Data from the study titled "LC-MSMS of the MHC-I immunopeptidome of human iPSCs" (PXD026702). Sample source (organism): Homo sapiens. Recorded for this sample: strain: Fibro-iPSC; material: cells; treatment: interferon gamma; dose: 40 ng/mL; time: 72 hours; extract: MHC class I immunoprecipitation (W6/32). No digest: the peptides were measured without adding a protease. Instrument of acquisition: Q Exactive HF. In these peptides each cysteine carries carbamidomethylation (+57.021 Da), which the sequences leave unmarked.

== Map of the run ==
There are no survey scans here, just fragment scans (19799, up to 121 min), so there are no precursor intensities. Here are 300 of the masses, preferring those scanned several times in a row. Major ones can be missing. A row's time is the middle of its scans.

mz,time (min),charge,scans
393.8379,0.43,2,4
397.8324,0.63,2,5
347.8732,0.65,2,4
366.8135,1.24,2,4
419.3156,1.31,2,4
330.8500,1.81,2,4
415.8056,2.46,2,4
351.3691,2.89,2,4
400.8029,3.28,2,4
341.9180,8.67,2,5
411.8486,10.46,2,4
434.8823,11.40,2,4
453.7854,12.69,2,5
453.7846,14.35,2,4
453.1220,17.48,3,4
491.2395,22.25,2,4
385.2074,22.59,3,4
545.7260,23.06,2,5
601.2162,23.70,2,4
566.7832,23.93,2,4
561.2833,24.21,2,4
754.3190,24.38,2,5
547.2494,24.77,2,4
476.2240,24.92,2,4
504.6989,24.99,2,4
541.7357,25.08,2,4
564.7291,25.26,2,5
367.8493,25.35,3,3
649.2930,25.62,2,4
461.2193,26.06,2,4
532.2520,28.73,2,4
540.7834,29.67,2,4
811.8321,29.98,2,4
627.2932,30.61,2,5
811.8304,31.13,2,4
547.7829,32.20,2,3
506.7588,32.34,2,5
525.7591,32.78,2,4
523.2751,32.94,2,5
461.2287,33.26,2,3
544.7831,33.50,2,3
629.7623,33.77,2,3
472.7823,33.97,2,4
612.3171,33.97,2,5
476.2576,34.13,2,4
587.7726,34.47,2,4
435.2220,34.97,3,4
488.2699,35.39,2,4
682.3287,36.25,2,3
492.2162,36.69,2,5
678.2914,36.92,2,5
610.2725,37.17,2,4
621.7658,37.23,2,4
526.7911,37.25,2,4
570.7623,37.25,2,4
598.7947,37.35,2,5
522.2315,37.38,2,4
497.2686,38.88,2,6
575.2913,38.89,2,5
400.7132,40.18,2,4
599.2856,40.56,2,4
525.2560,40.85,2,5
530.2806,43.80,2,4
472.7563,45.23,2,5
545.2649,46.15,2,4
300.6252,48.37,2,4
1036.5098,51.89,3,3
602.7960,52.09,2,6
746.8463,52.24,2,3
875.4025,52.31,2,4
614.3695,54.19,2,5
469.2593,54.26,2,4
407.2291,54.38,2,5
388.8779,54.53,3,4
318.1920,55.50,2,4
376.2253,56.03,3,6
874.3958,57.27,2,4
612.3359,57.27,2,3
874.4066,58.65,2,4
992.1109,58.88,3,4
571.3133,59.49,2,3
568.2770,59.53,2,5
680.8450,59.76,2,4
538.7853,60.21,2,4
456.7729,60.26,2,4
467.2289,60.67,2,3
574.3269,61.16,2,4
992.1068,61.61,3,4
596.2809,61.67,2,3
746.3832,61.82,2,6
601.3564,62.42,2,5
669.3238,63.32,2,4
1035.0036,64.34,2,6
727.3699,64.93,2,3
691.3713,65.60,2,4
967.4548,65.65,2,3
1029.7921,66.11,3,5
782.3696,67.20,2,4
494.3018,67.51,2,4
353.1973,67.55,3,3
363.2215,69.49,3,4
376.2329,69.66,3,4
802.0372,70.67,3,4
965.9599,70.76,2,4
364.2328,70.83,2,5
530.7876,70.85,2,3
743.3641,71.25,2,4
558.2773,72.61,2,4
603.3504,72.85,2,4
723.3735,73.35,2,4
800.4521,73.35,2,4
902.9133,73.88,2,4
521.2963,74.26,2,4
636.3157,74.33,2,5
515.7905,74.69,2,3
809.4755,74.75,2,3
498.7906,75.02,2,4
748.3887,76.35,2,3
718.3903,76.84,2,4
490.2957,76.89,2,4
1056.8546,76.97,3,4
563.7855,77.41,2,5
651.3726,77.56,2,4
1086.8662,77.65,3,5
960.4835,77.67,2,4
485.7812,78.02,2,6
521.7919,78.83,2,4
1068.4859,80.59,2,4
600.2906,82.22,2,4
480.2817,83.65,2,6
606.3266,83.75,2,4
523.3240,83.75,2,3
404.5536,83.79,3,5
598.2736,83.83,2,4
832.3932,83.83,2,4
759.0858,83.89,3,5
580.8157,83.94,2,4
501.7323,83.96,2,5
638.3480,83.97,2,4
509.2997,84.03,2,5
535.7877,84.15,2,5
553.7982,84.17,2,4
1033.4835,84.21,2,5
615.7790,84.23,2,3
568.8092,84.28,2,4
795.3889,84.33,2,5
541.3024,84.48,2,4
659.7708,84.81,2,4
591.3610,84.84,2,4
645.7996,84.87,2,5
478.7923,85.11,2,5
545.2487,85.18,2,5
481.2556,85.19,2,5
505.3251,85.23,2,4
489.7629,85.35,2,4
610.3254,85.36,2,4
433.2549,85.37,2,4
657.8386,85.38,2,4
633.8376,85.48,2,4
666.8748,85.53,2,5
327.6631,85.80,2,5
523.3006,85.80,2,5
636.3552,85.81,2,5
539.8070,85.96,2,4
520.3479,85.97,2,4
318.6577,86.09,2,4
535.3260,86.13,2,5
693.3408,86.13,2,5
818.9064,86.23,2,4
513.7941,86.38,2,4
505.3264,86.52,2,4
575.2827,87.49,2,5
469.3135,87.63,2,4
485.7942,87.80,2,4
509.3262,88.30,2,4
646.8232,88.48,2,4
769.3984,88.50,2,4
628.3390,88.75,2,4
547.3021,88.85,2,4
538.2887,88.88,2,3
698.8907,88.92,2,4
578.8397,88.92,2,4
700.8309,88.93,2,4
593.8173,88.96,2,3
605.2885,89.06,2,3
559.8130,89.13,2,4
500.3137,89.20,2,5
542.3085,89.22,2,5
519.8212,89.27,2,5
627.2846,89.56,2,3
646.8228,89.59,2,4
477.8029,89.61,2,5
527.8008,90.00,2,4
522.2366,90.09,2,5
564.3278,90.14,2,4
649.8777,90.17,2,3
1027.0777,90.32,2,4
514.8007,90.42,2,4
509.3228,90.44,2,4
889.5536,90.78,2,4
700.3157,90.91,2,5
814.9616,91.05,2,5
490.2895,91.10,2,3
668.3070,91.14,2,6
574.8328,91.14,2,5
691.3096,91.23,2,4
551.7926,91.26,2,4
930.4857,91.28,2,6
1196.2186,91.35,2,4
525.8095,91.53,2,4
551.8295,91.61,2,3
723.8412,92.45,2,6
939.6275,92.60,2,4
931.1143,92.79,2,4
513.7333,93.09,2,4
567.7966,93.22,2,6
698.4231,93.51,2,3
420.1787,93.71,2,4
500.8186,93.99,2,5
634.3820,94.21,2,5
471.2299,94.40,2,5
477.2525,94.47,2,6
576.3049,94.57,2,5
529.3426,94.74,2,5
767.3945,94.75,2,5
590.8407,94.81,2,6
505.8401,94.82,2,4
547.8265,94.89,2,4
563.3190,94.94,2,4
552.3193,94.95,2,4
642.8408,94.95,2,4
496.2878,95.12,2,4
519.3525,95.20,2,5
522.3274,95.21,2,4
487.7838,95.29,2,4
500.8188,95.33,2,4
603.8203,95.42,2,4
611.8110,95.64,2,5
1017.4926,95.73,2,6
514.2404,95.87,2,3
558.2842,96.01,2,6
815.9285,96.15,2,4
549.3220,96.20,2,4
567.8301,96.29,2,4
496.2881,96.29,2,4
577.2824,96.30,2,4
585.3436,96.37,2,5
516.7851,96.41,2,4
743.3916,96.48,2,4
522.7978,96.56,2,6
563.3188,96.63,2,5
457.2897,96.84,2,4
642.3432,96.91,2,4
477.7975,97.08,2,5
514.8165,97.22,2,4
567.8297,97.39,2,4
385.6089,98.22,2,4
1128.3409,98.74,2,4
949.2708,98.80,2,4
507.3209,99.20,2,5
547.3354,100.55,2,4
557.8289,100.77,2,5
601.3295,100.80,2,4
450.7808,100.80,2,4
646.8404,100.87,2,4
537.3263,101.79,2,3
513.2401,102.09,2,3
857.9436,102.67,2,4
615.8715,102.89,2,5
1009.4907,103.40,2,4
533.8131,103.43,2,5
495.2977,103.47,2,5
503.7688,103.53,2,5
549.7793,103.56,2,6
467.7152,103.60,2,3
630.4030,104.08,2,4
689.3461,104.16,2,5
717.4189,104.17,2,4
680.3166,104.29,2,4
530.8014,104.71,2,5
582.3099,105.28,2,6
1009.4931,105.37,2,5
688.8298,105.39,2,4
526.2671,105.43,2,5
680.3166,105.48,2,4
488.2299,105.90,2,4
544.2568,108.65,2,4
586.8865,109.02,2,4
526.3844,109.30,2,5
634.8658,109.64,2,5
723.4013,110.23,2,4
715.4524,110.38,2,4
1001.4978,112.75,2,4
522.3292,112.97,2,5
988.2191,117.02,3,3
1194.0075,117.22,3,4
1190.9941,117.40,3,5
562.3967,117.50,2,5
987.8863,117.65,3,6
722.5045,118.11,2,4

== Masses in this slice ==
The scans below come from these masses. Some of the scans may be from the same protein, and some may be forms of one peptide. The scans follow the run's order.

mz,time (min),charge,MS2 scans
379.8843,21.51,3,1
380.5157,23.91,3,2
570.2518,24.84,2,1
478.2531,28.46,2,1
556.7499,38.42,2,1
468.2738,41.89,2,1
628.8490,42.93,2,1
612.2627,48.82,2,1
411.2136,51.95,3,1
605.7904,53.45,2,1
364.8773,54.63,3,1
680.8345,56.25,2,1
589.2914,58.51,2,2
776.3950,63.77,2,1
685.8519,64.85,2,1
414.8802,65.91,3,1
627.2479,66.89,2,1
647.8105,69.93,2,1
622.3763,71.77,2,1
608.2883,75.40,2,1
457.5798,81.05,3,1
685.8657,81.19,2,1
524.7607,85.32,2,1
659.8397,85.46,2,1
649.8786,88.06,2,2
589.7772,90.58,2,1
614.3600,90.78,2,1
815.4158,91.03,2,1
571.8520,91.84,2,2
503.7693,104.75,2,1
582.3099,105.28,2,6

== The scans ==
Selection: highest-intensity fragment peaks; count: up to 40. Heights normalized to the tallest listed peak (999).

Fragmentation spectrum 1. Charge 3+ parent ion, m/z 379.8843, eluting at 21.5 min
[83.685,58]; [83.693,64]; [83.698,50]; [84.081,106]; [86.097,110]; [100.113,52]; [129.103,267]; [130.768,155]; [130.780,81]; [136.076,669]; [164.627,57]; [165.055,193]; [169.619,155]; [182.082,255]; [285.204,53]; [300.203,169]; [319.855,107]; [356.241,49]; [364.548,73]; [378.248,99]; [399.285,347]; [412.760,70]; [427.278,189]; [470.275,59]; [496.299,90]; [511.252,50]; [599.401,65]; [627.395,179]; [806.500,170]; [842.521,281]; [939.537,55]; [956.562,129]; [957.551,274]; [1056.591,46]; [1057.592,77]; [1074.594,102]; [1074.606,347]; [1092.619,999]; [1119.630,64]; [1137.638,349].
Annotation:
mz,ion
182.082,y1 +Y
511.252,y4 +KSN
285.204,b2 +RK
356.241,b3 +A
427.278,b4 +A
627.395,b6 +SL
378.248,b7^2+ +K
842.521,b8 +S
956.562,b9 +N
169.619,b3-H2O^2+
496.299,b5-H2O
412.760,b8-H2O^2+
939.537,b9-NH3
470.275,b9-NH3^2+
399.285,a4
599.401,a6
1137.638,prec
84.081,immonium K-NH3
86.097,immonium L/I
136.076,immonium Y
Putative peptide: RKAASLKSNY
Confidence: almost certain, 99%
Source protein: Large ribosomal subunit protein uL4 (RPL4, P36578)

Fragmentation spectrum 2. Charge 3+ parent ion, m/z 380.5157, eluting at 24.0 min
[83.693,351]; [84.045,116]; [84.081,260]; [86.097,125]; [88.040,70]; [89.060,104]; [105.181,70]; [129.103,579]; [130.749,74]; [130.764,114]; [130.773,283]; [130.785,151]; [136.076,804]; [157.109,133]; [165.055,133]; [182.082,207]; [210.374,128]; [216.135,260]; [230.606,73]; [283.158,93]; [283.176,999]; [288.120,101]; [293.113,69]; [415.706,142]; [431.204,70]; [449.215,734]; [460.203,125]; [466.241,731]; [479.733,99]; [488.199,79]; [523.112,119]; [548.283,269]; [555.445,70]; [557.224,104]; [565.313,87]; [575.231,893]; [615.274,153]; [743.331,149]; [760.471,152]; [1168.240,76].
Annotation:
mz,ion
182.082,y1 +Y
466.241,y3 +RQ
565.313,y4 +V
283.158,y4^2+
216.135,b2 +SK
460.203,b4 +ED
230.606,b4^2+
575.231,b5 +D
288.120,b5^2+
415.706,b7^2+ +VR
479.733,b8^2+ +Q
293.113,y2-NH3
449.215,y3-NH3
548.283,y4-NH3
557.224,b5-H2O
488.199,int. KEDD
84.045,immonium E-H2O
84.081,immonium K-NH3
88.040,immonium D
136.076,immonium Y
Putative peptide: SKEDDVRQY
Confidence: almost certain, 99%
Source protein: Small ribosomal subunit protein eS6 (RPS6, P62753)

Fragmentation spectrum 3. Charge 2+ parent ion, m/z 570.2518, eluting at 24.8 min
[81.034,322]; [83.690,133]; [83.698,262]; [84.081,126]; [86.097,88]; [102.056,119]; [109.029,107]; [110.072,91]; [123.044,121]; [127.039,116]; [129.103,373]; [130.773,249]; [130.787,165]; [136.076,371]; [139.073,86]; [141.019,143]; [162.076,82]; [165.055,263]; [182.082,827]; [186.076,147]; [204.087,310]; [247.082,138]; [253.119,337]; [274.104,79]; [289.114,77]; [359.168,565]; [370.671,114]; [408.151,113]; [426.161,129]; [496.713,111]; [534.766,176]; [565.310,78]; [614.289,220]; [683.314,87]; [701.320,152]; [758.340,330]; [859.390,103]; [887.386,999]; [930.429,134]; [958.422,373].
Annotation:
mz,ion
182.082,y1 +Y
253.119,y2 +A
359.168,b3 +RSD
614.289,b6 +PGT
701.320,b7 +S
758.340,b8 +G
887.386,b9 +E
958.422,b10 +A
683.314,b7-H2O
370.671,b8-H2O^2+
859.390,a9
930.429,a10
274.104,int. SGE
102.056,immonium E
136.076,immonium Y
Putative peptide: RSDPGTSGEAY
Confidence: almost certain, 99%
Source protein: Presenilin-associated rhomboid-like protein, mitochondrial (PARL, Q9H300)

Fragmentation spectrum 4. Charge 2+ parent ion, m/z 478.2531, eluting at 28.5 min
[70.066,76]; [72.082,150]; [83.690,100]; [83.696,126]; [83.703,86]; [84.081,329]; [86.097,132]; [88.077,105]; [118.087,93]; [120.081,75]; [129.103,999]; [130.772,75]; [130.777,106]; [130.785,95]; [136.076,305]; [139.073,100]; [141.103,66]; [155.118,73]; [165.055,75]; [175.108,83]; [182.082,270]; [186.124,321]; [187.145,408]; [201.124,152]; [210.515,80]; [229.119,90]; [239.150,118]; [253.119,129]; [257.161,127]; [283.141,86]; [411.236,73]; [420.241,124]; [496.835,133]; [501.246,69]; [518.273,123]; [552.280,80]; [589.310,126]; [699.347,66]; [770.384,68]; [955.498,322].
Annotation:
mz,ion
182.082,y1 +Y
253.119,y2 +A
552.280,y5 +NGK
699.347,y6 +F
770.384,y7 +A
186.124,b2 +GK
257.161,b3 +A
518.273,b5 +FN
239.150,b3-H2O
501.246,b5-NH3
955.498,prec
84.081,immonium K-NH3
120.081,immonium F
136.076,immonium Y
Putative peptide: GKAFNGKAY
Confidence: almost certain, 99%
Source protein: Zinc finger protein 260 (ZNF260, Q3ZCT1)

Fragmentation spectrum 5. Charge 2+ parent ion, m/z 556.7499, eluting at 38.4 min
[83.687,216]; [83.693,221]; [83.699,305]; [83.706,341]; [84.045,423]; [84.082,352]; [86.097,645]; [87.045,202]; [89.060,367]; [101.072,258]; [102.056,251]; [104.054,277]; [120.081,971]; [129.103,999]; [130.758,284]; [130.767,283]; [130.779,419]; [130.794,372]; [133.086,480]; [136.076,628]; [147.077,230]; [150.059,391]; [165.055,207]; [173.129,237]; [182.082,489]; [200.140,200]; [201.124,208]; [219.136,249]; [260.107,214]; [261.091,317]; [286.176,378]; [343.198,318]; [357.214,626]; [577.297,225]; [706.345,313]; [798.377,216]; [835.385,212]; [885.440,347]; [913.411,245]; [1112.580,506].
Annotation:
mz,ion
150.059,y1 +M
577.297,b5
706.345,b6 +E
835.385,b7 +E
260.107,y2-H2O
261.091,y2-NH3
84.045,immonium E-H2O
84.082,immonium K-NH3
101.072,immonium Q
102.056,immonium E
104.054,immonium M
120.081,immonium F
Putative peptide: FSKVDEEQM
Confidence: almost certain, 99%
Source protein: X-ray repair cross-complementing protein 5 (XRCC5, P13010)

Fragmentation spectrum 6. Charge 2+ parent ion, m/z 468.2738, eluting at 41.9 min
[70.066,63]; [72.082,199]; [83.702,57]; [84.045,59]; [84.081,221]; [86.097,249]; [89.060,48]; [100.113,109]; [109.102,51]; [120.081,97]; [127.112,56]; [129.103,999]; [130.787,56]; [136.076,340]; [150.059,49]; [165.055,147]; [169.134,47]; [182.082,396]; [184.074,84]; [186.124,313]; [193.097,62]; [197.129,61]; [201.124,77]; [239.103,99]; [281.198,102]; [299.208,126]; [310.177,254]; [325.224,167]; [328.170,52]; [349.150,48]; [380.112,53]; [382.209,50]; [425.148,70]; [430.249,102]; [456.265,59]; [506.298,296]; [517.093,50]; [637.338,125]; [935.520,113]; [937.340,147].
Annotation:
mz,ion
182.082,y1 +Y
310.177,y2 +K
506.298,y4 +PV
637.338,y5 +M
186.124,b2 +GK
299.208,b3 +I
430.249,b4 +M
281.198,b3-H2O
169.134,int. PV-CO
197.129,int. PV
325.224,int. PVK
328.170,int. MPV
456.265,int. MPVK
70.066,immonium P
72.082,immonium V
84.081,immonium K-NH3
86.097,immonium L/I
136.076,immonium Y
Putative peptide: GKIMPVKY
Confidence: almost certain, 99%
Source protein: Leukocyte cell-derived chemotaxin 1 (CNMD, O75829)

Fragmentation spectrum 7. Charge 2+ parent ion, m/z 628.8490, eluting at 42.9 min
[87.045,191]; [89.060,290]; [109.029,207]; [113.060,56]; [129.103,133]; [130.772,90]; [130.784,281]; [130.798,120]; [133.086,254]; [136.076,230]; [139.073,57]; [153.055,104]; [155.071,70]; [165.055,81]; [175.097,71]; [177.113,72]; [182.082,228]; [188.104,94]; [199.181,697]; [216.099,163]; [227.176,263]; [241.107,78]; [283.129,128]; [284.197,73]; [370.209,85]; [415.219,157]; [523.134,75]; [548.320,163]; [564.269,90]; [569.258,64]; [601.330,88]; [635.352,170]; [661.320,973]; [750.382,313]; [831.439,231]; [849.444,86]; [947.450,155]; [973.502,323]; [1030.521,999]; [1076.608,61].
Annotation:
mz,ion
182.082,y1 +Y
283.129,y2 +T
564.269,y5 +PPS
661.320,y6 +P
973.502,y9 +PSK
1030.521,y10 +G
227.176,b2 +IL
284.197,b3 +G
199.181,a2
370.209,int. GPSK
136.076,immonium Y
Putative peptide: ILGPSKPPPSTY
Confidence: almost certain, 99%
Source protein: Proline and serine-rich protein 1 (PROSER1, Q86XN7)

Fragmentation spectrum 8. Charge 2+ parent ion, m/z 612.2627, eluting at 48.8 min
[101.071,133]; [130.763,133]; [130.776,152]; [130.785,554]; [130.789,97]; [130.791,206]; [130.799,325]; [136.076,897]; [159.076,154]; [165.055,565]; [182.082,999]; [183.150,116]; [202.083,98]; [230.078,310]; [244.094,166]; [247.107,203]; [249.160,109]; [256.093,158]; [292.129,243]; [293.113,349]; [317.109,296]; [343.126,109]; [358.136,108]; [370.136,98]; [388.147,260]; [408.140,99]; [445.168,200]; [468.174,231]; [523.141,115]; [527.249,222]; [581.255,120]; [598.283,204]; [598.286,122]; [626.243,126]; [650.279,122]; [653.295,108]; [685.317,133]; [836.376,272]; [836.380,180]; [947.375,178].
Annotation:
mz,ion
182.082,y1 +Y
626.243,y6
836.380,y8 +PL
159.076,b2 +GT
388.147,b4 +DN
598.283,b6 +PL
685.317,b7 +S
292.129,y2-H2O
293.113,y2-NH3
408.140,y3-NH3
256.093,b3-H2O
370.136,b4-H2O
468.174,b5-NH3
581.255,b6-NH3
202.083,int. SGG
230.078,int. DN
244.094,int. DQ
317.109,int. SGGD
358.136,int. GGDQ
527.249,int. PLSGGD
101.071,immonium Q
136.076,immonium Y
Putative peptide: GTDNPLSGGDQY
Confidence: highly likely, 90%
Source protein: X-ray repair cross-complementing protein 5 (XRCC5, P13010)

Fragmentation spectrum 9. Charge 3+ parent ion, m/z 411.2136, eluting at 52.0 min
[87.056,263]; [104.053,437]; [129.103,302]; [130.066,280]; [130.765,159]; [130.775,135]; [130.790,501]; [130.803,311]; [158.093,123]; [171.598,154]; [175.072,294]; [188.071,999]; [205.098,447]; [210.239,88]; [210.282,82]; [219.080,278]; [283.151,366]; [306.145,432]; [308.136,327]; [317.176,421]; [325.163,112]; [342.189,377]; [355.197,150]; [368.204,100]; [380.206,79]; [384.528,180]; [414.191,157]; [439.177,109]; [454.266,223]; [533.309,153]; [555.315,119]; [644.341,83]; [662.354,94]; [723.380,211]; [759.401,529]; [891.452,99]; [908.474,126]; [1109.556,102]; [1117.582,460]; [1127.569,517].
Annotation:
mz,ion
205.098,y1 +W
306.145,y2 +T
533.309,y4 +KV
662.354,y5 +E
759.401,y6 +P
380.206,y6^2+
1117.582,y9 +ARM
342.189,b3 +NAR
171.598,b3^2+
644.341,y5-H2O
325.163,b3-NH3
908.474,b8-H2O
87.056,a1
158.093,a2
355.197,int. PEK
454.266,int. PEKV
555.315,int. PEKVT
104.053,immonium M
Putative peptide: NARMPEKVTW
Confidence: almost certain, 99%
Source protein: Large ribosomal subunit protein eL19 (RPL19, P84098)

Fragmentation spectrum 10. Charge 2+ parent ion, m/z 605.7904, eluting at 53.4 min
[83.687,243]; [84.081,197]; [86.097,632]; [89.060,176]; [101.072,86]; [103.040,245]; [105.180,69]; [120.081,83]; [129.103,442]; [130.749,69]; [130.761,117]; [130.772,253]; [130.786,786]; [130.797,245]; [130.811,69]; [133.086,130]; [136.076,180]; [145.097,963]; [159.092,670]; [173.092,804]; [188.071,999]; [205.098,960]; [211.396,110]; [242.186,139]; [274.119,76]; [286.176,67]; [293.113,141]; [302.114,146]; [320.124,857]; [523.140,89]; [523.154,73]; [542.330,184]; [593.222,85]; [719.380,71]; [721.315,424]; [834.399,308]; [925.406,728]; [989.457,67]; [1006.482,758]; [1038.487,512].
Annotation:
mz,ion
205.098,y1 +W
320.124,y2 +D
925.406,y7
1038.487,y8 +I
173.092,b2 +TA
286.176,b3 +I
542.330,b5 +KQ
1006.482,b9
302.114,y2-H2O
989.457,b9-NH3
145.097,a2
242.186,int. IK
293.113,int. YE
84.081,immonium K-NH3
86.097,immonium L/I
101.072,immonium Q
136.076,immonium Y
159.092,immonium W
Putative peptide: TAIKQGYEDW
Confidence: almost certain, 99%
Source protein: Phospholipid-transporting ATPase IH (ATP11A, P98196) (or a close relative)

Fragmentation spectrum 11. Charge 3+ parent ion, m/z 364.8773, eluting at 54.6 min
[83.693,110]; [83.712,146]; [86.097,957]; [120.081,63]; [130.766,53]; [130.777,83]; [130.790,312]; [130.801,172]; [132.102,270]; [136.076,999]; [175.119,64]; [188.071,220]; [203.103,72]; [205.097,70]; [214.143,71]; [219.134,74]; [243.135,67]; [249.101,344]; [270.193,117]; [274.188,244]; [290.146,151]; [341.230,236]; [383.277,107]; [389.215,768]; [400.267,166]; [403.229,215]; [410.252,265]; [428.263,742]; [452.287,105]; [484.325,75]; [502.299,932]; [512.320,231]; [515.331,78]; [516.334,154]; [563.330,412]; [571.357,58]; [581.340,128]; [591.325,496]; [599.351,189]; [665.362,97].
Annotation:
mz,ion
274.188,y2 +RV
389.215,y3 +D
502.299,y4 +L
665.362,y5 +Y
270.193,b2 +RL
341.230,b3 +A
428.263,b4 +S
591.325,b5 +Y
410.252,b4-H2O
400.267,a4
563.330,a5
86.097,immonium L/I
136.076,immonium Y
Putative peptide: RLASYLDRV
Confidence: almost certain, 99%
Source protein: Keratin, type I cytoskeletal 18 (KRT18, P05783) (or a close relative)

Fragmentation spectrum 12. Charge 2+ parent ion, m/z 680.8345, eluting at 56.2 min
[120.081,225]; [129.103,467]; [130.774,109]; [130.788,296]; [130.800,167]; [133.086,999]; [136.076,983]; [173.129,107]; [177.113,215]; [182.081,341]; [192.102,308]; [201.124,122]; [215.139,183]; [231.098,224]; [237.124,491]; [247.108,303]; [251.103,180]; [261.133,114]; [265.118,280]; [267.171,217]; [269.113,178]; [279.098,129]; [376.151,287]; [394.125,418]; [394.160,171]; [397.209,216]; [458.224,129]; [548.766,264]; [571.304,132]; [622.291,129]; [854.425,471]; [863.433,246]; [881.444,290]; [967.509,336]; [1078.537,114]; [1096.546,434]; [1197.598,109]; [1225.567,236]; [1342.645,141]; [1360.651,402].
Annotation:
mz,ion
182.081,y1 +Y
269.113,y2 +S
397.209,y3 +K
854.425,y7
967.509,y8 +L
1096.546,y9 +E
1197.598,y10 +T
265.118,b2 +YT
394.160,b3 +E
251.103,y2-H2O
1078.537,y9-H2O
247.108,b2-H2O
376.151,b3-H2O
237.124,a2
215.139,int. LT
231.098,int. TE
458.224,int. LTEN
136.076,immonium Y
Putative peptide: YTELTENLKSY
Confidence: almost certain, 99%
Source protein: Methylcytosine dioxygenase TET1 (TET1, Q8NFU7)

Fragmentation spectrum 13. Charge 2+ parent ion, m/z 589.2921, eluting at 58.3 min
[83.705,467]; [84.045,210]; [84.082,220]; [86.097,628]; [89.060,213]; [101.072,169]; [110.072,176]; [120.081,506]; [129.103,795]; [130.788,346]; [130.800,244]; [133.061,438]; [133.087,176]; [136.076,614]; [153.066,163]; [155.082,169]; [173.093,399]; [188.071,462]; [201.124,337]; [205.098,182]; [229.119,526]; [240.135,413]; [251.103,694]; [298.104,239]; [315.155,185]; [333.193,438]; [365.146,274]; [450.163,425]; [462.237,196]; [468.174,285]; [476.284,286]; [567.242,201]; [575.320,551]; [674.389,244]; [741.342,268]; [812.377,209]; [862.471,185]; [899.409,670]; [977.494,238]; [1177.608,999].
Annotation:
mz,ion
205.098,y1 +W
333.193,y2 +K
462.237,y3 +E
575.320,y4 +I
674.389,y5 +V
862.471,y7 +ST
977.494,y8 +D
298.104,b3-H2O
173.093,a2
84.045,immonium E-H2O
84.082,immonium K-NH3
86.097,immonium L/I
Putative peptide: EADSTVIEKW
Confidence: almost certain, 99%
Source protein: Utrophin (UTRN, P46939)

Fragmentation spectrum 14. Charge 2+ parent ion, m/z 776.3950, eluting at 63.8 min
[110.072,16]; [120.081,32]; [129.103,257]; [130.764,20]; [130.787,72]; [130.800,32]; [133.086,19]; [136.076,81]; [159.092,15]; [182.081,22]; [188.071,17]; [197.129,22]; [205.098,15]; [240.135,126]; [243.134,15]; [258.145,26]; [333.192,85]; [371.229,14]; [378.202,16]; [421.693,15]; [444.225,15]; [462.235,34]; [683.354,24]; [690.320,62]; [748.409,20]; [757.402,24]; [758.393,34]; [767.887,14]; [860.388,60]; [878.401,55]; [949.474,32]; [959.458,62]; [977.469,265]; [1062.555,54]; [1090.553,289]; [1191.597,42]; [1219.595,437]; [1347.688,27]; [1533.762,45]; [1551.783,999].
Against scan 13, the neutral mass is about 374.21 Da heavier. Shared peaks include scan 13's y1, y2 and y3.
Annotation:
mz,ion
205.098,y1 +W
333.192,y2 +K
462.235,y3 +E
690.320,b6
878.401,b8 +ST
977.469,b9 +V
1090.553,b10 +I
1219.595,b11 +E
1347.688,b12 +K
444.225,y3-H2O
860.388,b8-H2O
959.458,b9-H2O
949.474,a9
1062.555,a10
1191.597,a11
767.887,prec-NH3^2+
1551.783,prec
240.135,int. EK-H2O
243.134,int. IE
258.145,int. EK
371.229,int. IEK
120.081,immonium F
159.092,immonium W
Putative peptide: RAFEADSTVIEKW
Confidence: almost certain, 99%
Source protein: Utrophin (UTRN, P46939)

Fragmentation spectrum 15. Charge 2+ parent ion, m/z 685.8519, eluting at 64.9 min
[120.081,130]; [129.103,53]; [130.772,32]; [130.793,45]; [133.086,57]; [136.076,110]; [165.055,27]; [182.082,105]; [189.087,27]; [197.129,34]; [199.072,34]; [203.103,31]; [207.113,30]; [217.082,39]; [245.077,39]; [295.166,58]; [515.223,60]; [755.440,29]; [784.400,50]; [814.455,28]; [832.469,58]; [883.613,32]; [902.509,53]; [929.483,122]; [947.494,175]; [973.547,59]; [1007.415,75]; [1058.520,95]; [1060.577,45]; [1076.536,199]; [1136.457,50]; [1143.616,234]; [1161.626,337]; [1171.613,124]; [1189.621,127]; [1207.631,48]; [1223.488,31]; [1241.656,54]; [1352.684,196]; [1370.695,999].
Annotation:
mz,ion
182.082,y1 +Y
295.166,y2 +L
1241.656,y10
217.082,b2 +ES
832.469,b7
947.494,b8 +D
1076.536,b9 +E
1189.621,b10 +L
199.072,b2-H2O
814.455,b7-H2O
929.483,b8-H2O
1058.520,b9-H2O
1171.613,b10-H2O
189.087,a2
1161.626,a10
1370.695,prec
120.081,immonium F
136.076,immonium Y
Putative peptide: ESAFRKLDELY
Confidence: almost certain, 99%
Source protein: Large ribosomal subunit protein uL4 (RPL4, P36578)

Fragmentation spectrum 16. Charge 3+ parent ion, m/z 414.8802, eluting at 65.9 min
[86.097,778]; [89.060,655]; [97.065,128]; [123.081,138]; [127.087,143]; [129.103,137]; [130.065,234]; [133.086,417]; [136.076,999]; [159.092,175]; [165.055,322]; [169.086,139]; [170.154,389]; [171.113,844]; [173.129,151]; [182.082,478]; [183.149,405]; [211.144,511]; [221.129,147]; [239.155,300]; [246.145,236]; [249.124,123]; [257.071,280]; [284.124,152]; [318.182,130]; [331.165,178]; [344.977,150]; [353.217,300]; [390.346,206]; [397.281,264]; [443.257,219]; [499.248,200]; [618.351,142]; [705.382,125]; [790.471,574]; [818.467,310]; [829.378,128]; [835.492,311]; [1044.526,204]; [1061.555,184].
Annotation:
mz,ion
182.082,y1 +Y
618.351,b4
705.382,b5 +S
818.467,b6 +L
1061.555,b8 +QD
1044.526,b8-NH3
790.471,a6
86.097,immonium L/I
136.076,immonium Y
159.092,immonium W
Putative peptide: RKFWSLQDY
Confidence: almost certain, 99%
Source protein: THO complex subunit 1 (THOC1, Q96FV9)

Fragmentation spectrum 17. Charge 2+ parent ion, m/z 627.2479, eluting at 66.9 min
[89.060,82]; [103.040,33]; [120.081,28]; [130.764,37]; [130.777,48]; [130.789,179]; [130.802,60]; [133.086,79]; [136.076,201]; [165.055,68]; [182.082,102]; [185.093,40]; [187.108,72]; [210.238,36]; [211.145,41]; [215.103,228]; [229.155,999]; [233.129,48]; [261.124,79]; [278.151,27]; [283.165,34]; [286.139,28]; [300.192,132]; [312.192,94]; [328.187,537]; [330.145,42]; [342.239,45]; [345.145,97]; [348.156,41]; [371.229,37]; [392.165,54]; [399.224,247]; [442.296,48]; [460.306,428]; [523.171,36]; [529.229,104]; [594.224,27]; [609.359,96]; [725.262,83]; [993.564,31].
Annotation:
mz,ion
182.082,y1 +Y
345.145,y2 +Y
529.229,y4 +PS
594.224,b5
725.262,b6 +M
136.076,immonium Y
Putative peptide: MSDPYMPSYY
Confidence: highly likely, 90%
Source protein: YTH domain-containing family protein 3 (YTHDF3, Q7Z739)

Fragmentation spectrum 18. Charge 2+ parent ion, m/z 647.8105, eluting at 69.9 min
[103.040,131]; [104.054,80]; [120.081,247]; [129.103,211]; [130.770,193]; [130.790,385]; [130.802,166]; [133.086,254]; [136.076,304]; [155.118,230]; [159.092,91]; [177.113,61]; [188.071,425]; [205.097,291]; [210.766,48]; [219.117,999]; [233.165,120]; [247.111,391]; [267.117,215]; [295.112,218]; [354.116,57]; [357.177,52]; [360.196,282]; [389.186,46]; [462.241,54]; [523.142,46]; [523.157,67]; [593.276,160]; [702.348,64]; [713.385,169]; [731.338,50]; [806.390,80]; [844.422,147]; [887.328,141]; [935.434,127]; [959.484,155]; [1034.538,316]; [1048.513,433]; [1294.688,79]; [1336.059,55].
Annotation:
mz,ion
205.097,y1 +W
593.276,y4 +KEM
806.390,y6 +NV
935.434,y7 +E
1048.513,y8 +L
247.111,b2 +M(+15.99)V
360.196,b3 +L
702.348,b6 +ENV
959.484,b8 +KE
219.117,a2
357.177,int. LEN
389.186,int. KEM
104.054,immonium M
159.092,immonium W
Putative peptide: M(+15.99)VLENVKEMW
Confidence: almost certain, 99%
Source protein: Small nuclear ribonucleoprotein Sm D2 (SNRPD2, P62316)

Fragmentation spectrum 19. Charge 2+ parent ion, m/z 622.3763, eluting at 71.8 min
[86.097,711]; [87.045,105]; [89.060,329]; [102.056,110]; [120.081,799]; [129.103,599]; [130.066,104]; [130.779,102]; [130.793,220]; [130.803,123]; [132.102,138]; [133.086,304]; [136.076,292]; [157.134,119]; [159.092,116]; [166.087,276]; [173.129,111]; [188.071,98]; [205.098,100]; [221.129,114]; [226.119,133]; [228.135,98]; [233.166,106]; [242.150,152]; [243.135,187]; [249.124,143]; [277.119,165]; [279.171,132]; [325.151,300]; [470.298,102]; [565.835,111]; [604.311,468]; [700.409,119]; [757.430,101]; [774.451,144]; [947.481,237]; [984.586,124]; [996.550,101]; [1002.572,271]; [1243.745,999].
Annotation:
mz,ion
132.102,y1 +I
774.451,y7
1002.572,y9 +LD
470.298,b4
700.409,b6 +MV
757.430,b7 +G
984.586,b9 +KV
242.150,y2-H2O
243.135,y2-NH3
1243.745,prec
86.097,immonium L/I
Putative peptide: KLLDMVGKVQI
Confidence: almost certain, 99%
Source protein: GTP-binding protein Rheb (RHEB, Q15382)

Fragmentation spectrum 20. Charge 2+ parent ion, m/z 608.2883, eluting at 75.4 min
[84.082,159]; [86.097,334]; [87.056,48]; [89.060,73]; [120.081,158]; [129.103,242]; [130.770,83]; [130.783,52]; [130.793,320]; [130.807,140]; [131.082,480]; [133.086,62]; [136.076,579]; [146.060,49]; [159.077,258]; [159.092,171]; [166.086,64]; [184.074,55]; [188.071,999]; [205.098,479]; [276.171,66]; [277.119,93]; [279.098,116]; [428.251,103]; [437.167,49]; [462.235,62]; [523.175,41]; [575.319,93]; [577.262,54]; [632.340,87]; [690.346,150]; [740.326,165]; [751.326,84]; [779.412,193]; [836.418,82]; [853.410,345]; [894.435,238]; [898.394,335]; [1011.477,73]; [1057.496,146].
Annotation:
mz,ion
205.098,y1 +W
632.340,y5
779.412,y6 +F
894.435,y7 +D
1057.496,y8 +Y
159.077,b2 +SA
437.167,b4 +YD
898.394,b8
1011.477,b9 +I
131.082,a2
276.171,int. FK
279.098,int. YD
428.251,int. KADI
462.235,int. DFKA
84.082,immonium K-NH3
86.097,immonium L/I
120.081,immonium F
136.076,immonium Y
159.092,immonium W
Putative peptide: SAYDFKADIW
Confidence: almost certain, 99%
Source protein: Serine/threonine-protein kinase 25 (STK25, O00506)

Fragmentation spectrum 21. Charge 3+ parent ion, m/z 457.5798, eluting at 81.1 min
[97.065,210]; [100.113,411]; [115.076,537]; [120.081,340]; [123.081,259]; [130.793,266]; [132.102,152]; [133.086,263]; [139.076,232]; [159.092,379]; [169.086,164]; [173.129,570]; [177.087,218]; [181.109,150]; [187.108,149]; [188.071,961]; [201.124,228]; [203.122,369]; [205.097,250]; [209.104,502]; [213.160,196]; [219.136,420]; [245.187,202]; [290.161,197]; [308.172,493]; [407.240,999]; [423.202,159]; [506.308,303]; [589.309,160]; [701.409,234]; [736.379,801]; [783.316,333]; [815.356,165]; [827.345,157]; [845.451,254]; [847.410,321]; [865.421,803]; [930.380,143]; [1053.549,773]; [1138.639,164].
Annotation:
mz,ion
205.097,y1 +W
589.309,y4 +RDL
736.379,y5 +F
865.421,y6 +E
209.104,b2 +HA
308.172,b3 +V
407.240,b4 +V
506.308,b5 +V
1053.549,b9
847.410,y6-H2O
290.161,b3-H2O
181.109,a2
120.081,immonium F
159.092,immonium W
Putative peptide: HAVVVEFRDLW
Confidence: almost certain, 99%
Source protein: Protein arginine N-methyltransferase 7 (PRMT7, Q9NVM4)

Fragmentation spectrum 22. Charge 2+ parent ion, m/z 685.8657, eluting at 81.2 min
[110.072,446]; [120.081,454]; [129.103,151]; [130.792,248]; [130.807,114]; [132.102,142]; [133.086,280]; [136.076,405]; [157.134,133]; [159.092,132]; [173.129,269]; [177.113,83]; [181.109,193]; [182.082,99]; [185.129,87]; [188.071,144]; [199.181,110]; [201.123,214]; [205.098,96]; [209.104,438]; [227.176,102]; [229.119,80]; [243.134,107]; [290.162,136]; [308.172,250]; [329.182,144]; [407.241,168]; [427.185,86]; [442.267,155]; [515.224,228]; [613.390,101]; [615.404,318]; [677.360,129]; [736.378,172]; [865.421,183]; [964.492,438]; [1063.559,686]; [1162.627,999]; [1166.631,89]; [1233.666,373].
The same neutral mass as scan 21, at another charge and at about the same time. Shared peaks include that scan's b2, b3, b4, y1, y5 and y6.
Annotation:
mz,ion
205.098,y1 +W
736.378,y5
865.421,y6 +E
964.492,y7 +V
1063.559,y8 +V
1162.627,y9 +V
1233.666,y10 +A
209.104,b2 +HA
308.172,b3 +V
407.241,b4 +V
1166.631,b10
290.162,b3-H2O
181.109,a2
201.123,int. VE-CO
229.119,int. VE
110.072,immonium H
120.081,immonium F
159.092,immonium W
Putative peptide: HAVVVEFRDLW
Confidence: almost certain, 99%
Source protein: Protein arginine N-methyltransferase 7 (PRMT7, Q9NVM4)

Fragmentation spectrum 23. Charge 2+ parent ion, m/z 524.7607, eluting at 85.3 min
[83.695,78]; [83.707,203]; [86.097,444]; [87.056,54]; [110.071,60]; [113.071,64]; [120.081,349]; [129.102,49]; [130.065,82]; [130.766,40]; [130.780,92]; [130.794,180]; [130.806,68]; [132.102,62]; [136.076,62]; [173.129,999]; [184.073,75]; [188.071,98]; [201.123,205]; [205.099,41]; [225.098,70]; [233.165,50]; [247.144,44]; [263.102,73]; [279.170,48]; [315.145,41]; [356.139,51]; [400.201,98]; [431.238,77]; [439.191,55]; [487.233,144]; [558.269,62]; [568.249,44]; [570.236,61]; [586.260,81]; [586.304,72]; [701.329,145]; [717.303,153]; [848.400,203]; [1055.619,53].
Annotation:
mz,ion
132.102,y1 +L
400.201,y3 +HM
487.233,y4 +S
586.304,y5 +V
701.329,y6 +D
848.400,y7 +F
201.123,b2 +SL
173.129,a2
225.098,int. SH
263.102,int. FD
356.139,int. SHM
439.191,int. DVSH
86.097,immonium L/I
110.071,immonium H
120.081,immonium F
Putative peptide: SLFDVSHML
Confidence: almost certain, 99%
Source protein: Aminomethyltransferase, mitochondrial (AMT, P48728)

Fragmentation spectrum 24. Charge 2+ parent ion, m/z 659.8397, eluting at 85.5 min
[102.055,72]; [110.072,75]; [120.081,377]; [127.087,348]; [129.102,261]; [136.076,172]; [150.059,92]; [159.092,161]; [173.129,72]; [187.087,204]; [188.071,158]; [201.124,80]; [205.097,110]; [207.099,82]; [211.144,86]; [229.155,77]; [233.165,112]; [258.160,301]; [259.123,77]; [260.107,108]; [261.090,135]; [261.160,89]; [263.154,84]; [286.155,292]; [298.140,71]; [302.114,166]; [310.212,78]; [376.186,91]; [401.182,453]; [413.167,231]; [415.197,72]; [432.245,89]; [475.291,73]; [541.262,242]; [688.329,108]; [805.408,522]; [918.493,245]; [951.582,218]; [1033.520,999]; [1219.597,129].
Annotation:
mz,ion
432.245,y4
805.408,y7 +FPE
918.493,y8 +L
1033.520,y9 +D
1219.597,y10 +W
286.155,b2 +VW
401.182,b3 +D
229.155,y2-NH3
258.160,a2
233.165,int. LF-CO
261.160,int. LF
298.140,int. PEA
302.114,int. WD
376.186,int. DLF
413.167,int. PEAD
415.197,int. WDL
541.262,int. PEADK
102.055,immonium E
120.081,immonium F
159.092,immonium W
Putative peptide: VWDLFPEADKV
Confidence: almost certain, 99%
Source protein: Eukaryotic translation initiation factor 3 subunit C-like protein (EIF3CL, B5ME19) (or a close relative)

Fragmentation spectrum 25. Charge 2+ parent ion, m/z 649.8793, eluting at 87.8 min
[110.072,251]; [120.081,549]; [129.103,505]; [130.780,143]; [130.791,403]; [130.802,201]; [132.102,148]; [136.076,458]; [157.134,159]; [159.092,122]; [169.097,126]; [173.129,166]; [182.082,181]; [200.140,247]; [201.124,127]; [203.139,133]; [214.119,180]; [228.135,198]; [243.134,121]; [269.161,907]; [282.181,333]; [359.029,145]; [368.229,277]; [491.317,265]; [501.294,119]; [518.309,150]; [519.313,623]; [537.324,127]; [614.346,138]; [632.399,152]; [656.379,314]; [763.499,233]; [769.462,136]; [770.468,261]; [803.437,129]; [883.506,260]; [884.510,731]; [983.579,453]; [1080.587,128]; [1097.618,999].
Annotation:
mz,ion
203.139,y2 +IA
656.379,b5
769.462,b6 +I
883.506,b7 +N
159.092,immonium W
Putative peptide: KLWDIINVNIA
Confidence: highly likely, 90%
Source protein: Inactive hydroxysteroid dehydrogenase-like protein 1 (HSDL1, Q3SXM5)

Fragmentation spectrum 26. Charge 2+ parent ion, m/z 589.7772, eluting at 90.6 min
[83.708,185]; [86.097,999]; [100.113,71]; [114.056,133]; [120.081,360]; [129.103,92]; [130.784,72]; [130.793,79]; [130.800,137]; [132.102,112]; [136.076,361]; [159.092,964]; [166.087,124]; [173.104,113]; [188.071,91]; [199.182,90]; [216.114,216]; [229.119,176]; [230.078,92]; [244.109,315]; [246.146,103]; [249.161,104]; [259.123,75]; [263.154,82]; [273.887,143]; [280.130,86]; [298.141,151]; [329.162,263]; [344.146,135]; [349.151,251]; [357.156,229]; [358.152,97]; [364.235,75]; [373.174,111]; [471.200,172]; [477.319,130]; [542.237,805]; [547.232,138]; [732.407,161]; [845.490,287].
Annotation:
mz,ion
132.102,y1 +L
246.146,y2 +N
114.056,b1 +(+42.01)-A
357.156,b3 +GW
471.200,b4 +N
542.237,b5 +A
229.119,y2-NH3
344.146,y3-NH3
329.162,a3
216.114,int. GW-CO
230.078,int. DN
244.109,int. GW
349.151,int. NAY
358.152,int. GWN
86.097,immonium L/I
136.076,immonium Y
159.092,immonium W
Putative peptide: (+42.01)-AGWNAYIDNL
Confidence: almost certain, 99%
Source protein: Profilin-1 (PFN1, P07737)

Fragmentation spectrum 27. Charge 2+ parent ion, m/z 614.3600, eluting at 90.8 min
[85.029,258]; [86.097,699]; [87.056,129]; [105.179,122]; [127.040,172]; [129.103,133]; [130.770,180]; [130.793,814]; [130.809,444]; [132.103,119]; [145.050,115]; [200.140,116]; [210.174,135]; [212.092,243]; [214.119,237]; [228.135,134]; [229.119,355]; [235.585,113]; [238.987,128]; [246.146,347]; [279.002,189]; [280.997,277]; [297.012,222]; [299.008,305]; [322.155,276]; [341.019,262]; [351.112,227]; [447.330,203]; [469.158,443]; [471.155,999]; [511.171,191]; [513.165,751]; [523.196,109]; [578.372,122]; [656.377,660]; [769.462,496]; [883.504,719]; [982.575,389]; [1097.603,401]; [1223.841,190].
Relative to scan 25, this peptide measures about 71.04 Da lighter. Recurring here: that scan's b5, b6 and b7. Moved by the same mass: that scan's y2 to 132.103 (y1 here).
Annotation:
mz,ion
132.103,y1 +I
246.146,y2 +N
656.377,b5
769.462,b6 +I
883.504,b7 +N
982.575,b8 +V
228.135,y2-H2O
229.119,y2-NH3
86.097,immonium L/I
87.056,immonium N
Putative peptide: KLWDIINVNI
Confidence: almost certain, 99%
Source protein: Inactive hydroxysteroid dehydrogenase-like protein 1 (HSDL1, Q3SXM5)

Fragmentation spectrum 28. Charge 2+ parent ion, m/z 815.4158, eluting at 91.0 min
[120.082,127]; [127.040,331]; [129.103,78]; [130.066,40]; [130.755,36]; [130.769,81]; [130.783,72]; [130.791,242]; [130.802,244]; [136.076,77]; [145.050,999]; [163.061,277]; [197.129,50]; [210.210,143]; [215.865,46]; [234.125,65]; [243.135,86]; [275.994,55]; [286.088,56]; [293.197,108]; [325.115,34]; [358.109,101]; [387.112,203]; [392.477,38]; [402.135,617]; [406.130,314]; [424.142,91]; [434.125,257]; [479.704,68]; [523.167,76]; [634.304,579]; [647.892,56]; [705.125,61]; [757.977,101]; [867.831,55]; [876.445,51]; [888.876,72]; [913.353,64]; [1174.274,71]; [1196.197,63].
Annotation: nothing assigned
Putative peptide: unassigned

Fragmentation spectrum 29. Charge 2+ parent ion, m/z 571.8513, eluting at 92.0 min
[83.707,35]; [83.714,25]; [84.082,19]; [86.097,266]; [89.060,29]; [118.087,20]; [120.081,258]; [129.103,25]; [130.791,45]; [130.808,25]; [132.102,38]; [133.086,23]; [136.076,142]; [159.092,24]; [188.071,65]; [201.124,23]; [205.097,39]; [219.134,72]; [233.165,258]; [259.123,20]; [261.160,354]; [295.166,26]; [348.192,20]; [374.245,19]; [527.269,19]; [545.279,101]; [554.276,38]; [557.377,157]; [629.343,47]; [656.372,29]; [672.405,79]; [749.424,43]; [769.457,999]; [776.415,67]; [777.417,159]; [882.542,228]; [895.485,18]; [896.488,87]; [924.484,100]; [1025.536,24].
Annotation:
mz,ion
132.102,y1 +L
557.377,y5
672.405,y6 +D
769.457,y7 +P
882.542,y8 +L
261.160,b2 +FL
374.245,b3 +L
233.165,a2
86.097,immonium L/I
120.081,immonium F
Putative peptide: FLLPDGLVRL
Confidence: almost certain, 99%
Source protein: NBAS subunit of NRZ tethering complex (NBAS, A2RRP1)

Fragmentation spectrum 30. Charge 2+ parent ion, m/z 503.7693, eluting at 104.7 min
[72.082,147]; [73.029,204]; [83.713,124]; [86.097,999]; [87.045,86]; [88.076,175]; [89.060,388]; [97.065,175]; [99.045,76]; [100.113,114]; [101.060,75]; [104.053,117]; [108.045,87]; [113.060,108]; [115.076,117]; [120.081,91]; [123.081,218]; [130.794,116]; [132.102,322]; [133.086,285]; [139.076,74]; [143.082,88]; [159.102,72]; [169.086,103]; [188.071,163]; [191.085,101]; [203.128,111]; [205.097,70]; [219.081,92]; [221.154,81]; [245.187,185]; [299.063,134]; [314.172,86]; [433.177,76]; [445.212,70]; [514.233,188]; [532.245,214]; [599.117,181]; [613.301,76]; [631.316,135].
Annotation:
mz,ion
132.102,y1 +L
245.187,y2 +L
219.081,b2 +SM
433.177,b4 +VD
532.245,b5 +V
631.316,b6 +V
514.233,b5-H2O
613.301,b6-H2O
191.085,a2
314.172,int. VDV
445.212,int. MVDV
72.082,immonium V
86.097,immonium L/I
104.053,immonium M
Putative peptide: SMVDVVMLL
Confidence: almost certain, 99%
Source protein: Large proline-rich protein BAG6 (BAG6, P46379)

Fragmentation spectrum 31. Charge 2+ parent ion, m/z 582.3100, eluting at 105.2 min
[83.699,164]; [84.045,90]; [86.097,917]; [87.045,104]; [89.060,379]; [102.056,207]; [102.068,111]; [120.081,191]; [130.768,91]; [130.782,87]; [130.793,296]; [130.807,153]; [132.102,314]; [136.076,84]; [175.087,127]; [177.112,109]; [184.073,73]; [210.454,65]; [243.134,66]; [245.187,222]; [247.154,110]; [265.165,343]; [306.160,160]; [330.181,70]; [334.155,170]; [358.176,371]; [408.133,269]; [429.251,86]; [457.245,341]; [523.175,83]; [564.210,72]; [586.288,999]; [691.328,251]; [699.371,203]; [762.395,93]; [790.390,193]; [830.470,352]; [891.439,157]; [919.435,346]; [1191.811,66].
Annotation:
mz,ion
132.102,y1 +L
245.187,y2 +L
830.470,y7
334.155,b2 +FW
691.328,b5 +PPY
790.390,b6 +V
919.435,b7 +E
306.160,a2
762.395,a6
891.439,a7
358.176,int. PPY
457.245,int. PPYV
586.288,int. PPYVE
699.371,int. PPYVEL
84.045,immonium E-H2O
86.097,immonium L/I
102.056,immonium E
120.081,immonium F
136.076,immonium Y
Putative peptide: FWPPYVELL
Confidence: almost certain, 99%
Source protein: Centromere protein K (CENPK, Q9BS16)

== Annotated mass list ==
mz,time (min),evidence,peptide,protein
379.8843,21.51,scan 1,RKAASLKSNY,RPL4
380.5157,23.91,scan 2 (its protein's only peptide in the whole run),SKEDDVRQY,RPS6 (rests on one peptide)
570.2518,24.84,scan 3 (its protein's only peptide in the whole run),RSDPGTSGEAY,PARL (rests on one peptide)
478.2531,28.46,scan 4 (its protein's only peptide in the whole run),GKAFNGKAY,ZNF260 (rests on one peptide)
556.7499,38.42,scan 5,FSKVDEEQM,XRCC5
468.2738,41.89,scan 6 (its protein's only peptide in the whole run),GKIMPVKY,CNMD (rests on one peptide)
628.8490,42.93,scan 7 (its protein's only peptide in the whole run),ILGPSKPPPSTY,PROSER1 (rests on one peptide)
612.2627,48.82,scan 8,GTDNPLSGGDQY,XRCC5
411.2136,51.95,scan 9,NARMPEKVTW,RPL19
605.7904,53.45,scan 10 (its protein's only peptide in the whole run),TAIKQGYEDW,ATP11A (or a close relative) (rests on one peptide)
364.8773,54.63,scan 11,RLASYLDRV,KRT18 (or a close relative)
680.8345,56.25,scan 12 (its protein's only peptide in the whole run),YTELTENLKSY,TET1 (rests on one peptide)
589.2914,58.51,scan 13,EADSTVIEKW,UTRN
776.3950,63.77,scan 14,RAFEADSTVIEKW,UTRN
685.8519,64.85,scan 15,ESAFRKLDELY,RPL4
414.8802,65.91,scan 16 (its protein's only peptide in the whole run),RKFWSLQDY,THOC1 (rests on one peptide)
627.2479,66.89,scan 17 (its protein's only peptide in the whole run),MSDPYMPSYY,YTHDF3 (rests on one peptide)
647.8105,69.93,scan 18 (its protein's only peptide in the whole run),M(+15.99)VLENVKEMW,SNRPD2 (rests on one peptide)
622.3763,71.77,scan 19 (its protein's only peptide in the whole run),KLLDMVGKVQI,RHEB (rests on one peptide)
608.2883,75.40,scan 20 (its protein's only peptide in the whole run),SAYDFKADIW,STK25 (rests on one peptide)
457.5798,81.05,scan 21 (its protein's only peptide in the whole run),HAVVVEFRDLW,PRMT7 (rests on one peptide)
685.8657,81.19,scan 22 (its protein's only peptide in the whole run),HAVVVEFRDLW,PRMT7 (rests on one peptide)
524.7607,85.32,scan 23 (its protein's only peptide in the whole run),SLFDVSHML,AMT (rests on one peptide)
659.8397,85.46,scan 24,VWDLFPEADKV,EIF3CL (or a close relative)
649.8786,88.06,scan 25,KLWDIINVNIA,HSDL1
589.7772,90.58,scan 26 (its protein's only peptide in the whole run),(+42.01)-AGWNAYIDNL,PFN1 (rests on one peptide)
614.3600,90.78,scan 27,KLWDIINVNI,HSDL1
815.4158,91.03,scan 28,not assigned,-
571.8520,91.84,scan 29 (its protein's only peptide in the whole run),FLLPDGLVRL,NBAS (rests on one peptide)
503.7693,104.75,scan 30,SMVDVVMLL,BAG6
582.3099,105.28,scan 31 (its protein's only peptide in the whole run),FWPPYVELL,CENPK (rests on one peptide)

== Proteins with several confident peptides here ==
- Scans 1 and 15: 2 peptides of Large ribosomal subunit protein uL4 (RPL4, P36578). These scans cover residues 254-264 and 268-277 of its 427 residues.
- Scans 5 and 8: 2 peptides of X-ray repair cross-complementing protein 5 (XRCC5, P13010). These scans cover residues 63-74 and 323-331 of its 732 residues.
- Scans 13 and 14: 2 peptides of Utrophin (UTRN, P46939). These scans cover residues 1019-1031 of its 3433 residues.
- Scans 25 and 27: 2 peptides of Inactive hydroxysteroid dehydrogenase-like protein 1 (HSDL1, Q3SXM5). These scans cover residues 169-179 of its 330 residues.